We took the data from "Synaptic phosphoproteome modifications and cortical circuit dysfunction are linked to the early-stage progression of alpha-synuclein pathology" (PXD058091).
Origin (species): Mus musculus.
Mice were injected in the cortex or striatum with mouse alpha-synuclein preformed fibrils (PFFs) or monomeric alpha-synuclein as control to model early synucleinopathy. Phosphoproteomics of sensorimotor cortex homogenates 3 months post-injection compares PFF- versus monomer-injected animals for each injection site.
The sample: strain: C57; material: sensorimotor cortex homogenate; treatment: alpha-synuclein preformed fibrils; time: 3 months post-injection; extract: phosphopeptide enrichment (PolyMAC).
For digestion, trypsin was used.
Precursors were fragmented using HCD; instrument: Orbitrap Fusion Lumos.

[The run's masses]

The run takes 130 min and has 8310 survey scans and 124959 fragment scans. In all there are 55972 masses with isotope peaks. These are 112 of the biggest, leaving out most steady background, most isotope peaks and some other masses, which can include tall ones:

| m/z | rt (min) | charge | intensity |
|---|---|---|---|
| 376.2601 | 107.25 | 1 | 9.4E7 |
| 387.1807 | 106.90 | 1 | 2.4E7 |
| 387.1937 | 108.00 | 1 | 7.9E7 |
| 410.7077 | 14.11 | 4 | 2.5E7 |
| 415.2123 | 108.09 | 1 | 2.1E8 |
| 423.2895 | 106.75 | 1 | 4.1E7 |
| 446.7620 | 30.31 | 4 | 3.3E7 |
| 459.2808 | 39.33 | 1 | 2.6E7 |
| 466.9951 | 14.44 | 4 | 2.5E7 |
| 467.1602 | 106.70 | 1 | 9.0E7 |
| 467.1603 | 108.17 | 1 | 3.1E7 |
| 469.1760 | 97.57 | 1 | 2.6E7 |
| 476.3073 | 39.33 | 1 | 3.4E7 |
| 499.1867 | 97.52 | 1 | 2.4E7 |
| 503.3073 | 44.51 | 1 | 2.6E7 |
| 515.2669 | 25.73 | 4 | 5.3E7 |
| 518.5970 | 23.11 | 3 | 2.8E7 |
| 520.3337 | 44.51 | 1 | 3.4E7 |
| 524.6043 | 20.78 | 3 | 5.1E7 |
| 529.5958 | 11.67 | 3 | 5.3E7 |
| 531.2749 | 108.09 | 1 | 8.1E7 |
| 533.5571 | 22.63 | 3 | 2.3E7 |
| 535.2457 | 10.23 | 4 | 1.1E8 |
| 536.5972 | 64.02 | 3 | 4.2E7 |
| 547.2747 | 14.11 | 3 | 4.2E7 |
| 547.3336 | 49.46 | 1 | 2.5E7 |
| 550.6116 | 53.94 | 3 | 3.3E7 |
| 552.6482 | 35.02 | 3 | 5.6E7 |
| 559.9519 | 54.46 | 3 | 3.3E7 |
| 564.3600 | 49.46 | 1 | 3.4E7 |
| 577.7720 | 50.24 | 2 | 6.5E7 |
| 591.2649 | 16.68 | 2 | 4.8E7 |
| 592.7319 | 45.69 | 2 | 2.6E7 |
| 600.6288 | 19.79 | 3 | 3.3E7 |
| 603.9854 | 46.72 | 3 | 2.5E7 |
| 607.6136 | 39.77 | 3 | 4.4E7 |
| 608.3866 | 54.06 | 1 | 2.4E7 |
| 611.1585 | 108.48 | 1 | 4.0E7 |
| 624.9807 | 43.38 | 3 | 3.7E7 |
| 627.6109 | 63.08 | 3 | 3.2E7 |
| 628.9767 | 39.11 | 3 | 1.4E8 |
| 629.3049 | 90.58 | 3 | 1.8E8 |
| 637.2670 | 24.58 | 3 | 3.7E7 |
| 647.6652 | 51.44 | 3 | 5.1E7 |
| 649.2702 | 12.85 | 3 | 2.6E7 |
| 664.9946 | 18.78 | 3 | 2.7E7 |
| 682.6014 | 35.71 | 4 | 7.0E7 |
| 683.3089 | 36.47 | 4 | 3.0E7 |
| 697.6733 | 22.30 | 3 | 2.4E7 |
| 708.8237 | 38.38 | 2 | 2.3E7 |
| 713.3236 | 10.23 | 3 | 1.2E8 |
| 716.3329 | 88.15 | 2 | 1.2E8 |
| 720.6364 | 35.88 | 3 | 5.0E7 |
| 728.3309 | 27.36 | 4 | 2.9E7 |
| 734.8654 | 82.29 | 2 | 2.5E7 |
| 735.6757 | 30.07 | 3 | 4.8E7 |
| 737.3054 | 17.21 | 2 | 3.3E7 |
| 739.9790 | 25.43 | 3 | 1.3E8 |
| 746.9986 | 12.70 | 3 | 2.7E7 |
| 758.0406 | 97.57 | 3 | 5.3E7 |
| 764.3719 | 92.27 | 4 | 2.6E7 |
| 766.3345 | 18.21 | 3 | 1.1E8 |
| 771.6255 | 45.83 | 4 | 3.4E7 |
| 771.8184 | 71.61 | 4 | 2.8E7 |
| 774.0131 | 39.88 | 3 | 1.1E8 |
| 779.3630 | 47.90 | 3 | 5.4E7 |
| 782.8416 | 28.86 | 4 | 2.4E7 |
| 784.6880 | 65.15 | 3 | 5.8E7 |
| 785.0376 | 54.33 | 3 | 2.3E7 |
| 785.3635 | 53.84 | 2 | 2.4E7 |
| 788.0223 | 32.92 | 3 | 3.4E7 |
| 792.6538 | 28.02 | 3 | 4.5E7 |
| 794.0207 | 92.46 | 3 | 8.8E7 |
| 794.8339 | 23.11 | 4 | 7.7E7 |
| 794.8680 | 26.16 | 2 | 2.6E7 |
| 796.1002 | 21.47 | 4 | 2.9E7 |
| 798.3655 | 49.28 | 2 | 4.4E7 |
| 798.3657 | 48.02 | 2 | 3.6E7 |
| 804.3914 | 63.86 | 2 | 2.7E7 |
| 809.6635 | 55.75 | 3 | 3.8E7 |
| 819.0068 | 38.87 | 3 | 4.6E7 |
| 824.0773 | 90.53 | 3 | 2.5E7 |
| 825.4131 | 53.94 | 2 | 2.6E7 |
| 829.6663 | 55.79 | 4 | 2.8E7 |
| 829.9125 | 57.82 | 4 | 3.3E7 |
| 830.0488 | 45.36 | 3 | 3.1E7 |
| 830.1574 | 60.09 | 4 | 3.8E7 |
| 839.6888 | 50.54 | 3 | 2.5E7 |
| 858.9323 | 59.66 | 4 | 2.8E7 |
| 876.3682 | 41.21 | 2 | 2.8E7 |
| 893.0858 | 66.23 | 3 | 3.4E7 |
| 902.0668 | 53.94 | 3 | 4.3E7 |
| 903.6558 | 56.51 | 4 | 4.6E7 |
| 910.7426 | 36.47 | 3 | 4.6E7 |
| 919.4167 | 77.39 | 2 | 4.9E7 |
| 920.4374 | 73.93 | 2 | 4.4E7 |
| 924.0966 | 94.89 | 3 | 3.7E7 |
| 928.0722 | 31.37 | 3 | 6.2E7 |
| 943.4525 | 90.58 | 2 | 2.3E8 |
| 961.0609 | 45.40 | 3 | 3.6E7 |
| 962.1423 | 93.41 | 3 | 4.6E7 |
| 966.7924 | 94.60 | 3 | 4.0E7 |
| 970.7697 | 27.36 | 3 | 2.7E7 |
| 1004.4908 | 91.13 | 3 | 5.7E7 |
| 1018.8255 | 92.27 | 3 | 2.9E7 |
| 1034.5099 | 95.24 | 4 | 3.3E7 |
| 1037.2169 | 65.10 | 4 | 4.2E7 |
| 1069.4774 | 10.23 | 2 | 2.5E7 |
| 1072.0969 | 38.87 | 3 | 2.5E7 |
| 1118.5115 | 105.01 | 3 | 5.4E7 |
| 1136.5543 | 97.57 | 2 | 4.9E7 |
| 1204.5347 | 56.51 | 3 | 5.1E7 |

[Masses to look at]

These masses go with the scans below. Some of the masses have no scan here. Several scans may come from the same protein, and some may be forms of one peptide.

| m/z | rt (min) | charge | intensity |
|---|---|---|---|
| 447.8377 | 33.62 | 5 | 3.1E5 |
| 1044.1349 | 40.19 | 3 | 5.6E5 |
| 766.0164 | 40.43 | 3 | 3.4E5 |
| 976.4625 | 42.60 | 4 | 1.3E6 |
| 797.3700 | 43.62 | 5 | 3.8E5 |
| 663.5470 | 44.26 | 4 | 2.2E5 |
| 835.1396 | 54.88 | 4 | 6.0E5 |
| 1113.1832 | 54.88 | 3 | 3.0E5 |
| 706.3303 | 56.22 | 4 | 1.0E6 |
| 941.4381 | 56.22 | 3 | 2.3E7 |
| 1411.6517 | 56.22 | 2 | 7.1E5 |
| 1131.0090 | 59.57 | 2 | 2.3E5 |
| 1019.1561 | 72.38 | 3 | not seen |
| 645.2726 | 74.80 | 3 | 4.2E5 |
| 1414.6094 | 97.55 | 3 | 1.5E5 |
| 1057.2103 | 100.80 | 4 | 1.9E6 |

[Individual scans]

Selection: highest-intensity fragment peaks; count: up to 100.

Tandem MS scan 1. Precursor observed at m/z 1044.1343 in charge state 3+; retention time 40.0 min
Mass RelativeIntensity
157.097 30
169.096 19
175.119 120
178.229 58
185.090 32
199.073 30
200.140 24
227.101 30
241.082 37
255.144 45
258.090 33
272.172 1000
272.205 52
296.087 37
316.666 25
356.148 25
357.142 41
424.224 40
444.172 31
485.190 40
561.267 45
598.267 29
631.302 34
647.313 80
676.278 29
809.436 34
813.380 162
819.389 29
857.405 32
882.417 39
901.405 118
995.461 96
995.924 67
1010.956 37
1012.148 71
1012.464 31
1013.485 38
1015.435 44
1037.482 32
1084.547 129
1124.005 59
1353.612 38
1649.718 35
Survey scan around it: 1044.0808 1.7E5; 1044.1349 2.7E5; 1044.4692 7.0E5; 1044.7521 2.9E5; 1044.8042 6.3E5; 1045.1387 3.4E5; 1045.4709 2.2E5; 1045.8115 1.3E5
Annotated peaks:
175.119	y(1)
272.172	y(2)
647.313	y(5)
819.389	y(7)
1084.547	y(10)
1010.956	y(20)++
1013.485	b(10)
255.144	y(2)-NH3
995.461	b(10)-H2O
631.302	b(13)-NH3++
157.097	SP-CO internal
169.096	PA internal
185.090	SP internal
200.140	AK internal
258.090	PC[Carbamidomethyl] internal
357.142	PSGD internal
444.172	PSGDS internal
Possible identities:
  AAKPC[Carbamidomethyl]PTEASPPAASPSGDSS[Phospho]PPATAPYDPR | 25%
  AAKPC[Carbamidomethyl]PTEASPPAAS[Phospho]PSGDSSPPATAPYDPR | 20%
  AAKPC[Carbamidomethyl]PTEASPPAASPSGDS[Phospho]SPPATAPYDPR | 5%
The doubt is over which residue is modified.
Source protein: Zinc finger CCCH domain-containing protein 4 (Zc3h4, Q6ZPZ3), if the peptide is right

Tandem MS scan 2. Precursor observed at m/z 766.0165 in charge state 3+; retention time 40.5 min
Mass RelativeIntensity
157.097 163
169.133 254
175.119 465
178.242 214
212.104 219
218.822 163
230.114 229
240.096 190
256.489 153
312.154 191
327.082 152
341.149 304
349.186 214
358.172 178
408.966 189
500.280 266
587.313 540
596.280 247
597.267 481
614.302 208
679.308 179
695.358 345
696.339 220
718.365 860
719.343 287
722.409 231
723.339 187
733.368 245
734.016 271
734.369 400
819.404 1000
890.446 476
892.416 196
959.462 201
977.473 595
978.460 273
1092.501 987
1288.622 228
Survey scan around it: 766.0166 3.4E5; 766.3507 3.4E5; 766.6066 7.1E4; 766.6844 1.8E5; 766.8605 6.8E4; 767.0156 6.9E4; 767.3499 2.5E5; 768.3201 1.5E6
Annotated peaks:
175.119	y(1)
500.280	y(4)
587.313	y(5)
718.365	y(6)
819.404	y(7)
890.446	y(8)
977.473	y(9)
1092.501	y(10)
596.280	y(11)++
1288.622	y(12)
358.172	b(3)
959.462	y(9)-H2O
240.096	b(2)-NH3
341.149	b(3)-NH3
597.267	b(5)-NH3
696.339	b(6)-NH3
212.104	QT-H2O internal
230.114	QT internal
312.154	PVD internal
Possible identities:
  QQTQQVQS[Phospho]PVDSATMSPVER | 99%
Source protein: RAS protein activator like 2 (Rasal2, E9PW37)

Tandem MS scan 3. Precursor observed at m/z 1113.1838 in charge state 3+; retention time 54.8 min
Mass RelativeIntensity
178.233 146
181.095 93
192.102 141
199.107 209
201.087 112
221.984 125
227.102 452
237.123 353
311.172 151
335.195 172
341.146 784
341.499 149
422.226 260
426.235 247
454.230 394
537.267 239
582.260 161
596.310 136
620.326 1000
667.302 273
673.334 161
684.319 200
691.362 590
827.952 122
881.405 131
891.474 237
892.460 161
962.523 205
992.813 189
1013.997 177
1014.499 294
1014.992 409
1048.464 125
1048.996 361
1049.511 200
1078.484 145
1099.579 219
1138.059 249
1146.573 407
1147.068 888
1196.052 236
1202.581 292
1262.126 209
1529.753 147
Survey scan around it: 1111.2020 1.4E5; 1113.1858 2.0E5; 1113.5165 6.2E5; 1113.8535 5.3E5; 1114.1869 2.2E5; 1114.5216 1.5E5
Annotated peaks:
335.195	y(3)
422.226	y(4)
620.326	y(6)
691.362	y(7)
891.474	y(9)
962.523	y(10)
1099.579	y(11)
1013.997	y(20)++
1529.753	y(15)-H2O
1146.573	y(23)-H3PO4++
237.123	a(2)
341.146	PEN internal
454.230	PENL internal
684.319	PENLTE internal
1014.499	y(20)++ iso1
1014.992	y(20)++ iso2
1147.068	y(23)-H3PO4++ iso1
Possible identities:
  YTPENLTEPVS[Phospho]PSASHYGVEHATVAPTSSTK | 85%
Source protein: Tyrosine-protein kinase Yes (Yes1, Q04736)

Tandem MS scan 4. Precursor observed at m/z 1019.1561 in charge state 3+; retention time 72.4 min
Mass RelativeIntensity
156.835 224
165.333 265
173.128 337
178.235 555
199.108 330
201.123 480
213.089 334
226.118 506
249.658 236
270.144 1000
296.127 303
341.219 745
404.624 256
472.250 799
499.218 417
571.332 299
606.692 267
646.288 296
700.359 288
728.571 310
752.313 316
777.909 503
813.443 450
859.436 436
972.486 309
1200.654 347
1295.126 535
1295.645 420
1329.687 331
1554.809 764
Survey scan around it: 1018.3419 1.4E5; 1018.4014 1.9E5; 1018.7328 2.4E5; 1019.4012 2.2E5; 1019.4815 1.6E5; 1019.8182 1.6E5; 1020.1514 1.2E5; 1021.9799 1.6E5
Annotated peaks:
472.250	y(4)
700.359	y(6)
813.443	y(7)
1200.654	y(11)
1329.687	y(12)
1554.809	y(14)
777.909	y(14)++
859.436	y(15)++
972.486	y(17)++
1295.126	y(23)++
201.123	b(2)
270.144	b(3)-H3PO4
173.128	a(2)
226.118	PQ internal
Possible identities:
  TVS[Phospho]VPSEGQFPEYPQEGTTKLEVPAER | 75%
  TVSVPS[Phospho]EGQFPEYPQEGTTKLEVPAER | 10%
The doubt is over which residue is modified.
Source protein: RAS protein activator like 2 (Rasal2, E9PW37)

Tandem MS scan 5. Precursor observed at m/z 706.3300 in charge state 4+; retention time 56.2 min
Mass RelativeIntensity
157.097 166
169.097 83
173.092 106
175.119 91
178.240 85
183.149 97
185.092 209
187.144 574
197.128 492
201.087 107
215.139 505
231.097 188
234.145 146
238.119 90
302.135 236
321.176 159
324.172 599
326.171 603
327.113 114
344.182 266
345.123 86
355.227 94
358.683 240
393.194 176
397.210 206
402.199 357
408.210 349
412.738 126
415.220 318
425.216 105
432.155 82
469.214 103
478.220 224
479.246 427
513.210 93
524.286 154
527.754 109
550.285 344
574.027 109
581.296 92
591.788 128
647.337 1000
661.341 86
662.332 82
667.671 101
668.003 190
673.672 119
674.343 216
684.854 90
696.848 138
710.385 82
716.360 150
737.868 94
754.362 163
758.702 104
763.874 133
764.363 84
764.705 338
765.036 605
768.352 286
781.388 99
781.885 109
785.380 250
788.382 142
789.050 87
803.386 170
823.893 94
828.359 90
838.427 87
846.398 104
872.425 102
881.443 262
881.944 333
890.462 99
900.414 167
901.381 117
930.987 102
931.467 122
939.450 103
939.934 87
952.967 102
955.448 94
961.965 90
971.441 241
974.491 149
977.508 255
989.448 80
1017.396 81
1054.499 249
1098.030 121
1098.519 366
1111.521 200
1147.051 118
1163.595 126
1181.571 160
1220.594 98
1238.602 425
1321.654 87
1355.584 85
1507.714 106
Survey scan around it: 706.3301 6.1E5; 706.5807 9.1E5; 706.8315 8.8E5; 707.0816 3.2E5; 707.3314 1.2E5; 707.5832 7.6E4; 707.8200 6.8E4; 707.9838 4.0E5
Annotated peaks:
234.145	y(2)
321.176	y(3)
408.210	y(4)
479.246	y(5)
550.285	y(6)
647.337	y(7)
324.172	y(7)++
215.139	b(2)
344.182	b(3)
415.220	b(4)
716.360	y(8)-H3PO4
358.683	y(8)-H3PO4++
803.386	y(9)-H3PO4
402.199	y(9)-H3PO4++
989.448	y(11)-H3PO4
197.128	b(2)-H2O
326.171	b(3)-H2O
397.210	b(4)-H2O
581.296	b(6)-H2O
828.359	b(8)-H2O
1507.714	b(15)-H2O
754.362	b(15)-H2O++
187.144	a(2)
157.097	VG internal
169.097	AP internal
173.092	EA-CO internal
185.092	PS internal
201.087	EA internal
231.097	TE internal
302.135	TEA internal
327.113	PSC[Carbamidomethyl]-H2O internal
345.123	PSC[Carbamidomethyl] internal
425.216	SISH internal
432.155	PSC[Carbamidomethyl]S internal
Possible identities:
  LTEAPSC[Carbamidomethyl]SVSISHVGPIADSS[Phospho]PAASSSK | 90%
Source protein: PHD finger protein 24 (Phf24, Q80TL4)

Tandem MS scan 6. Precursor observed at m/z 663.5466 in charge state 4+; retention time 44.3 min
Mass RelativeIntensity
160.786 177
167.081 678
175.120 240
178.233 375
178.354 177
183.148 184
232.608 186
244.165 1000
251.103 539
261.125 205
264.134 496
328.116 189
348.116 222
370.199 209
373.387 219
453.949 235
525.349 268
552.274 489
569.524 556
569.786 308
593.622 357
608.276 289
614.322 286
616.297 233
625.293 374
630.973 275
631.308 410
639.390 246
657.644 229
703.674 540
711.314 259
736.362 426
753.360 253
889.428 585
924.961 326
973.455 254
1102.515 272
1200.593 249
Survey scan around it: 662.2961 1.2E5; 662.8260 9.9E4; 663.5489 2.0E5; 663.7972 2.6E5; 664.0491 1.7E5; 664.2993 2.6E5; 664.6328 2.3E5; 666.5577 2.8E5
Annotated peaks:
244.165	y(2)
525.349	y(5)
639.390	y(6)
1200.593	y(11)
889.428	y(16)++
924.961	y(17)++
703.674	y(19)+++
552.274	y(20)++++
348.116	b(3)-H3PO4
251.103	a(2)
Possible identities:
  DYS[Phospho]PPYAPSHQQYSSSHNAPLPK | 75%
  DYSPPY[Phospho]APSHQQYSSSHNAPLPK | 10%
The doubt is over which residue is modified.
Source protein: Zinc finger CCCH domain-containing protein 4 (Zc3h4, Q6ZPZ3)

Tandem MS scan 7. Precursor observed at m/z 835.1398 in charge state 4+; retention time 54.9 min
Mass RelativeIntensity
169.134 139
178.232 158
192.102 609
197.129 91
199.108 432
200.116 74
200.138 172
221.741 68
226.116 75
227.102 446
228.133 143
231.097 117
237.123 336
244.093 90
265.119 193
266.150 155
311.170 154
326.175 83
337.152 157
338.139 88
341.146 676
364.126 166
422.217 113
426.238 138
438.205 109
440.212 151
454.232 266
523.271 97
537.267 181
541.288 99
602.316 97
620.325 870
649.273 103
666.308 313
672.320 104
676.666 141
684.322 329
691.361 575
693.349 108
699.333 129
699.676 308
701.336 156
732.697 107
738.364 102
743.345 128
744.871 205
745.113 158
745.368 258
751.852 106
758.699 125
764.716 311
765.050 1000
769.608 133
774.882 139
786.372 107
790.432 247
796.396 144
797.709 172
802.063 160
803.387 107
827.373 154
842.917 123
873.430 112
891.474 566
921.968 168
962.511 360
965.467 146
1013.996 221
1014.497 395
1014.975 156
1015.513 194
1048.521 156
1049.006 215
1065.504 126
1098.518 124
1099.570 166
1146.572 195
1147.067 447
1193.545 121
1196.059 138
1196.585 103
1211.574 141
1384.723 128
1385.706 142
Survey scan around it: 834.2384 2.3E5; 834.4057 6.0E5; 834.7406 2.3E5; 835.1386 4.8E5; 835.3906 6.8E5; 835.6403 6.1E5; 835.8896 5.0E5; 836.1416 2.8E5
The same neutral mass as scan 3, at another charge and at about the same time. The peaks in common include scan 3's y(4), y(6), y(7), y(9), y(10), y(11) and y(20)++.
Annotated peaks:
422.217	y(4)
523.271	y(5)
620.325	y(6)
691.361	y(7)
790.432	y(8)
891.474	y(9)
962.511	y(10)
1099.570	y(11)
1384.723	y(14)
842.917	y(16)++
965.467	y(19)++
1013.996	y(20)++
265.119	b(2)
602.316	y(6)-H2O
541.288	y(11)-H2O++
1211.574	y(12)-NH3
1048.521	y(21)-H3PO4++
1146.572	y(23)-H3PO4++
237.123	a(2)
341.146	PEN internal
364.126	PVS[Phospho] internal
454.232	PENL internal
684.322	PENLTE internal
1014.497	y(20)++ iso1
1147.067	y(23)-H3PO4++ iso1
Possible identities:
  YTPENLTEPVS[Phospho]PSASHYGVEHATVAPTSSTK | 90%
  YTPENLT[Phospho]EPVSPSASHYGVEHATVAPTSSTK | 5%
The doubt is over which residue is modified.
Source protein: Tyrosine-protein kinase Yes (Yes1, Q04736)

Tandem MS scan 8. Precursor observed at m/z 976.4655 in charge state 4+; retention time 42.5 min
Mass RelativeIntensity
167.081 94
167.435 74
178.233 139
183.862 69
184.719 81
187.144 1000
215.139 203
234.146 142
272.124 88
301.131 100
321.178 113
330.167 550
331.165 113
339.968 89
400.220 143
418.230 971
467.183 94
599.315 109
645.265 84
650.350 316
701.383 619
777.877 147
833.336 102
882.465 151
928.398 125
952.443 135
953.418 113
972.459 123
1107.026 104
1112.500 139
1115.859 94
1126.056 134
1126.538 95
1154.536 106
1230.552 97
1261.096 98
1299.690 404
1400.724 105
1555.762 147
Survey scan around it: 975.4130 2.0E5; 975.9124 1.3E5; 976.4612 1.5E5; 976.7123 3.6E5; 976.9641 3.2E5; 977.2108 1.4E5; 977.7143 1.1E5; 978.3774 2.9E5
Annotated peaks:
234.146	y(2)
321.178	y(3)
418.230	y(4)
701.383	y(7)
1299.690	y(13)
650.350	y(13)++
1400.724	y(14)
1126.056	y(22)++
215.139	b(2)
330.167	b(3)
400.220	y(4)-H2O
777.877	b(16)-H3PO4++
187.144	a(2)
272.124	PSS internal
301.131	HY internal
599.315	PQSSAK internal
Possible identities:
  TIDLGAAAHYTGDKAS[Phospho]PDQNASTHTPQSSAKPSVPSSK | 50%
  TIDLGAAAHYT[Phospho]GDKASPDQNASTHTPQSSAKPSVPSSK | 5%
The doubt is over which residue is modified.
Source protein: Clathrin interactor 1 (Clint1, Q99KN9), if the peptide is right

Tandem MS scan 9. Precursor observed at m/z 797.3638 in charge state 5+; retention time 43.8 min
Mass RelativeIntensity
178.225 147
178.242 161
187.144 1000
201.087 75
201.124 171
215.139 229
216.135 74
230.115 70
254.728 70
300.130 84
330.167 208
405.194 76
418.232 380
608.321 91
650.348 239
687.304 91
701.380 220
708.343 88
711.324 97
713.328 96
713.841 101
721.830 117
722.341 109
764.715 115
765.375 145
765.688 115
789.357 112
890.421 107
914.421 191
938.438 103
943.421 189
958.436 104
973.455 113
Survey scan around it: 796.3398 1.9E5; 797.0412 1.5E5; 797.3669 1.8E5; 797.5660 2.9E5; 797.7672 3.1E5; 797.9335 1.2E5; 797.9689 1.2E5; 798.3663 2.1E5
Annotated peaks:
418.232	y(4)
701.380	y(7)
650.348	y(13)++
215.139	b(2)
330.167	b(3)
789.357	b(23)+++
216.135	y(2)-H2O
187.144	a(2)
Possible identities:
  TIDLGAAAHYTGDKAS[Phospho]PDQNASTHT[Phospho]PQSSAKPSVPSSK | 15%
  TIDLGAAAHYTGDKAS[Phospho]PDQNAS[Phospho]THTPQSSAKPSVPSSK | 10%
  TIDLGAAAHYTGDKAS[Phospho]PDQNAST[Phospho]HTPQSSAKPSVPSSK | 5%
  TIDLGAAAHYT[Phospho]GDKAS[Phospho]PDQNASTHTPQSSAKPSVPSSK | 5%
The doubt is over which residue is modified.
Source protein: Clathrin interactor 1 (Clint1, Q99KN9), if the peptide is right

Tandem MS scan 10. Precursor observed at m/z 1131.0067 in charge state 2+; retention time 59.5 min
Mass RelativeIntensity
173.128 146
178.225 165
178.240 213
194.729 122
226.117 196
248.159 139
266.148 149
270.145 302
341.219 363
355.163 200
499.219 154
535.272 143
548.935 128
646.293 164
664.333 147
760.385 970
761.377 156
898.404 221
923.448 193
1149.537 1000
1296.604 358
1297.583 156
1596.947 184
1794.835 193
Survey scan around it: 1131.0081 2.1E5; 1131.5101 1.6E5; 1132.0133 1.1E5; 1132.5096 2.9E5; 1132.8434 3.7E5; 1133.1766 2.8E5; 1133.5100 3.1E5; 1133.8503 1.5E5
Annotated peaks:
248.159	y(2)
535.272	y(5)
760.385	y(7)
923.448	y(8)
1149.537	y(10)
1296.604	y(11)
1794.835	y(16)
646.293	y(6)-NH3
270.145	b(3)-H3PO4
173.128	a(2)
226.117	PQ internal
355.163	PQE internal
Possible identities:
  TVS[Phospho]VPSEGQFPEYPQEGTTK | 55%
  T[Phospho]VSVPSEGQFPEYPQEGTTK | 30%
The doubt is over which residue is modified.
Source protein: RAS protein activator like 2 (Rasal2, E9PW37)

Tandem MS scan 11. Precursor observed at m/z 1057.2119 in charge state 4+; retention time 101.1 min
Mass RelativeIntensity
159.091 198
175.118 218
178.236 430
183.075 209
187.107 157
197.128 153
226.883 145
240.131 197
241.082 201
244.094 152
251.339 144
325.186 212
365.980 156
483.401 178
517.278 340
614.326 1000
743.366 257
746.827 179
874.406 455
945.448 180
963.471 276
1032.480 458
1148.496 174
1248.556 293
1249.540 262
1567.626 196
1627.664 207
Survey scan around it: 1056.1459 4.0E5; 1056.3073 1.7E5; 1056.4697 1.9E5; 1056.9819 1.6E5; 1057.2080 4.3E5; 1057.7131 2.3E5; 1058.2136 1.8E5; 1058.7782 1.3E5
Annotated peaks:
175.118	y(1)
517.278	y(5)
614.326	y(6)
743.366	y(7)
874.406	y(8)
945.448	y(9)
1032.480	y(10)
1248.556	y(12)
187.107	a(2)
325.186	GPAV internal
159.091	immonium W
Possible identities:
  DVAGAS[Phospho]WGNVSGEEEEEEDGPAVLVEQLTDSAMEPTGPSR as its M+1 isotope | 35%
  DVAGASWGNVS[Phospho]GEEEEEEDGPAVLVEQLTDSAMEPTGPSR as its M+1 isotope | 20%
The doubt is over which residue is modified.
Source protein: Guanine nucleotide-binding protein-like 1 (Gnl1, P36916), if the peptide is right

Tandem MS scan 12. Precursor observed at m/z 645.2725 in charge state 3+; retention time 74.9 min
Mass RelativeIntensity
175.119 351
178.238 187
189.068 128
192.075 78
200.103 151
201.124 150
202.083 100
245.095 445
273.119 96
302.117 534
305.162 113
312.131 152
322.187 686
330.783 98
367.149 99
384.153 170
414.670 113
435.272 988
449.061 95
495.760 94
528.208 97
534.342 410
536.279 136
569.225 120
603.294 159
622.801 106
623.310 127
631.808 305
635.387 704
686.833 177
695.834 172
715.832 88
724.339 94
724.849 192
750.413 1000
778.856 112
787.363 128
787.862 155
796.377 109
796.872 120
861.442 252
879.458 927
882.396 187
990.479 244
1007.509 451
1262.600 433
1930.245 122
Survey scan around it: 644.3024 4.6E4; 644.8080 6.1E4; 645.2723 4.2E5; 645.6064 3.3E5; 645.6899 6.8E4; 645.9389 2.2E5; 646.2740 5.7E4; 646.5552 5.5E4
Annotated peaks:
175.119	y(1)
322.187	y(2)
435.272	y(3)
534.342	y(4)
635.387	y(5)
750.413	y(6)
879.458	y(7)
1007.509	y(8)
245.095	b(2)
302.117	b(3)
305.162	y(2)-NH3
861.442	y(7)-H2O
603.294	y(10)-H3PO4++
1262.600	y(11)-H3PO4
631.808	y(11)-H3PO4++
695.834	y(13)-H3PO4++
724.339	y(14)-H3PO4++
796.377	y(16)-H3PO4++
189.068	MG internal
201.124	TV internal
202.083	GSG internal
273.119	SGGA internal
796.872	y(16)-H3PO4++ iso1
Possible identities:
  [Acetyl]-AMGSGGAGS[Phospho]EQEDTVLFR | 99%
Source protein: Survival motor neuron protein (Smn1, P97801)

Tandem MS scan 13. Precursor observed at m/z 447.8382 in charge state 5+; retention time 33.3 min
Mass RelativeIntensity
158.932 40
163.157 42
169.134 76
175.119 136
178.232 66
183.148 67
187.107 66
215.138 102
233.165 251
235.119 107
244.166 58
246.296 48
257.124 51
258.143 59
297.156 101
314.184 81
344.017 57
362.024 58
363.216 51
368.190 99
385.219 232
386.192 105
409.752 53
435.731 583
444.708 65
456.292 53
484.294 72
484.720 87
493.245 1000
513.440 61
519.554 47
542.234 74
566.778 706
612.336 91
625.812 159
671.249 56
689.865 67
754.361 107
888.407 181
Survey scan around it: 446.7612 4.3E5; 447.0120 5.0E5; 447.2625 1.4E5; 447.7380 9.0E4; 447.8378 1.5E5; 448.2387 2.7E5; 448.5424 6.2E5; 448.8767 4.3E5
Annotated peaks:
888.407	y(7)
444.708	y(7)++
625.812	y(10)++
689.865	y(11)++
314.184	b(3)
385.219	b(4)
484.294	b(5)
258.143	y(2)-H2O
297.156	b(3)-NH3
368.190	b(4)-NH3
456.292	a(5)
257.124	GQA internal
363.216	KPH internal
Possible identities:
  KGQAVELMKPHKPDREDEK | 90%
Source protein: Protein phosphatase 1E (Ppm1e, Q80TL0)

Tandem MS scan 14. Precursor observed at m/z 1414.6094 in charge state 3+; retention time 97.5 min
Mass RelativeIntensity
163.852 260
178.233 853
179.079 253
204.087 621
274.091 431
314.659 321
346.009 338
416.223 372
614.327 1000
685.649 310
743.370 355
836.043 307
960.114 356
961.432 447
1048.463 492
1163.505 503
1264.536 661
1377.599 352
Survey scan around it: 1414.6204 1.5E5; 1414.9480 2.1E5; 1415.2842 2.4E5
Annotated peaks:
416.223	y(4)
614.327	y(6)
743.370	y(7)
961.432	y(9)
1048.463	y(10)
1163.505	y(11)
1264.536	y(12)
Possible identities:
  DVAGAS[Phospho]WGNVSGEEEEEEDGPAVLVEQLTDSAM[Oxidation]EPTGPSR as its M+1 isotope | 35%
  DVAGASWGNVS[Phospho]GEEEEEEDGPAVLVEQLTDSAM[Oxidation]EPTGPSR as its M+1 isotope | 20%
The doubt is over which residue is modified.
Source protein: Guanine nucleotide-binding protein-like 1 (Gnl1, P36916), if the peptide is right

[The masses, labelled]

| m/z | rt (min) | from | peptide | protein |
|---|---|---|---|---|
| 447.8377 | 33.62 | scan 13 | KGQAVELMKPHKPDREDEK | Ppm1e |
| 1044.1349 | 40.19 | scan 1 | AAKPC[Carbamidomethyl]PTEASPPAASPSGDSS[Phospho]PPATAPYDPR (only a guess) | Zc3h4, if the peptide is right |
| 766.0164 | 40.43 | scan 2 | QQTQQVQS[Phospho]PVDSATMSPVER | Rasal2 |
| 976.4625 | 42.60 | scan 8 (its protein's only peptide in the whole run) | TIDLGAAAHYTGDKAS[Phospho]PDQNASTHTPQSSAKPSVPSSK (uncertain) | Clint1, if the peptide is right (rests on one peptide) |
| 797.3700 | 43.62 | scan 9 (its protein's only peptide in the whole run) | TIDLGAAAHYTGDKAS[Phospho]PDQNASTHT[Phospho]PQSSAKPSVPSSK (only a guess) | Clint1, if the peptide is right (rests on one peptide) |
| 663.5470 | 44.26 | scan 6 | DYS[Phospho]PPYAPSHQQYSSSHNAPLPK (site uncertain) | Zc3h4 |
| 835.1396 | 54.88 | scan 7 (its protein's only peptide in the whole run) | YTPENLTEPVS[Phospho]PSASHYGVEHATVAPTSSTK (site uncertain) | Yes1 (rests on one peptide) |
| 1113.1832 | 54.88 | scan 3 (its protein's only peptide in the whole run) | YTPENLTEPVS[Phospho]PSASHYGVEHATVAPTSSTK | Yes1 (rests on one peptide) |
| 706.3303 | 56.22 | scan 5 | LTEAPSC[Carbamidomethyl]SVSISHVGPIADSS[Phospho]PAASSSK | Phf24 |
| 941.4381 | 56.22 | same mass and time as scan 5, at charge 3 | LTEAPSC[Carbamidomethyl]SVSISHVGPIADSS[Phospho]PAASSSK | Phf24 |
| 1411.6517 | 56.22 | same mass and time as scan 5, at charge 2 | LTEAPSC[Carbamidomethyl]SVSISHVGPIADSS[Phospho]PAASSSK | Phf24 |
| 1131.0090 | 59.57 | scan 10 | TVS[Phospho]VPSEGQFPEYPQEGTTK (site uncertain) | Rasal2 |
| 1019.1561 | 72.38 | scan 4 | TVS[Phospho]VPSEGQFPEYPQEGTTKLEVPAER (site uncertain) | Rasal2 |
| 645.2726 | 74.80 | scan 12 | [Acetyl]-AMGSGGAGS[Phospho]EQEDTVLFR | Smn1 |
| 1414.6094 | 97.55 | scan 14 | DVAGAS[Phospho]WGNVSGEEEEEEDGPAVLVEQLTDSAM[Oxidation]EPTGPSR as its M+1 isotope (only a guess) | Gnl1, if the peptide is right |
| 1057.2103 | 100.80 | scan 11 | DVAGAS[Phospho]WGNVSGEEEEEEDGPAVLVEQLTDSAMEPTGPSR as its M+1 isotope (only a guess) | Gnl1, if the peptide is right |

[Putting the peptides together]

- Scans 2, 4 and 10: 3 peptides of RAS protein activator like 2 (Rasal2, E9PW37). These scans cover residues 131-157 and 1086-1105 of its 1286 residues.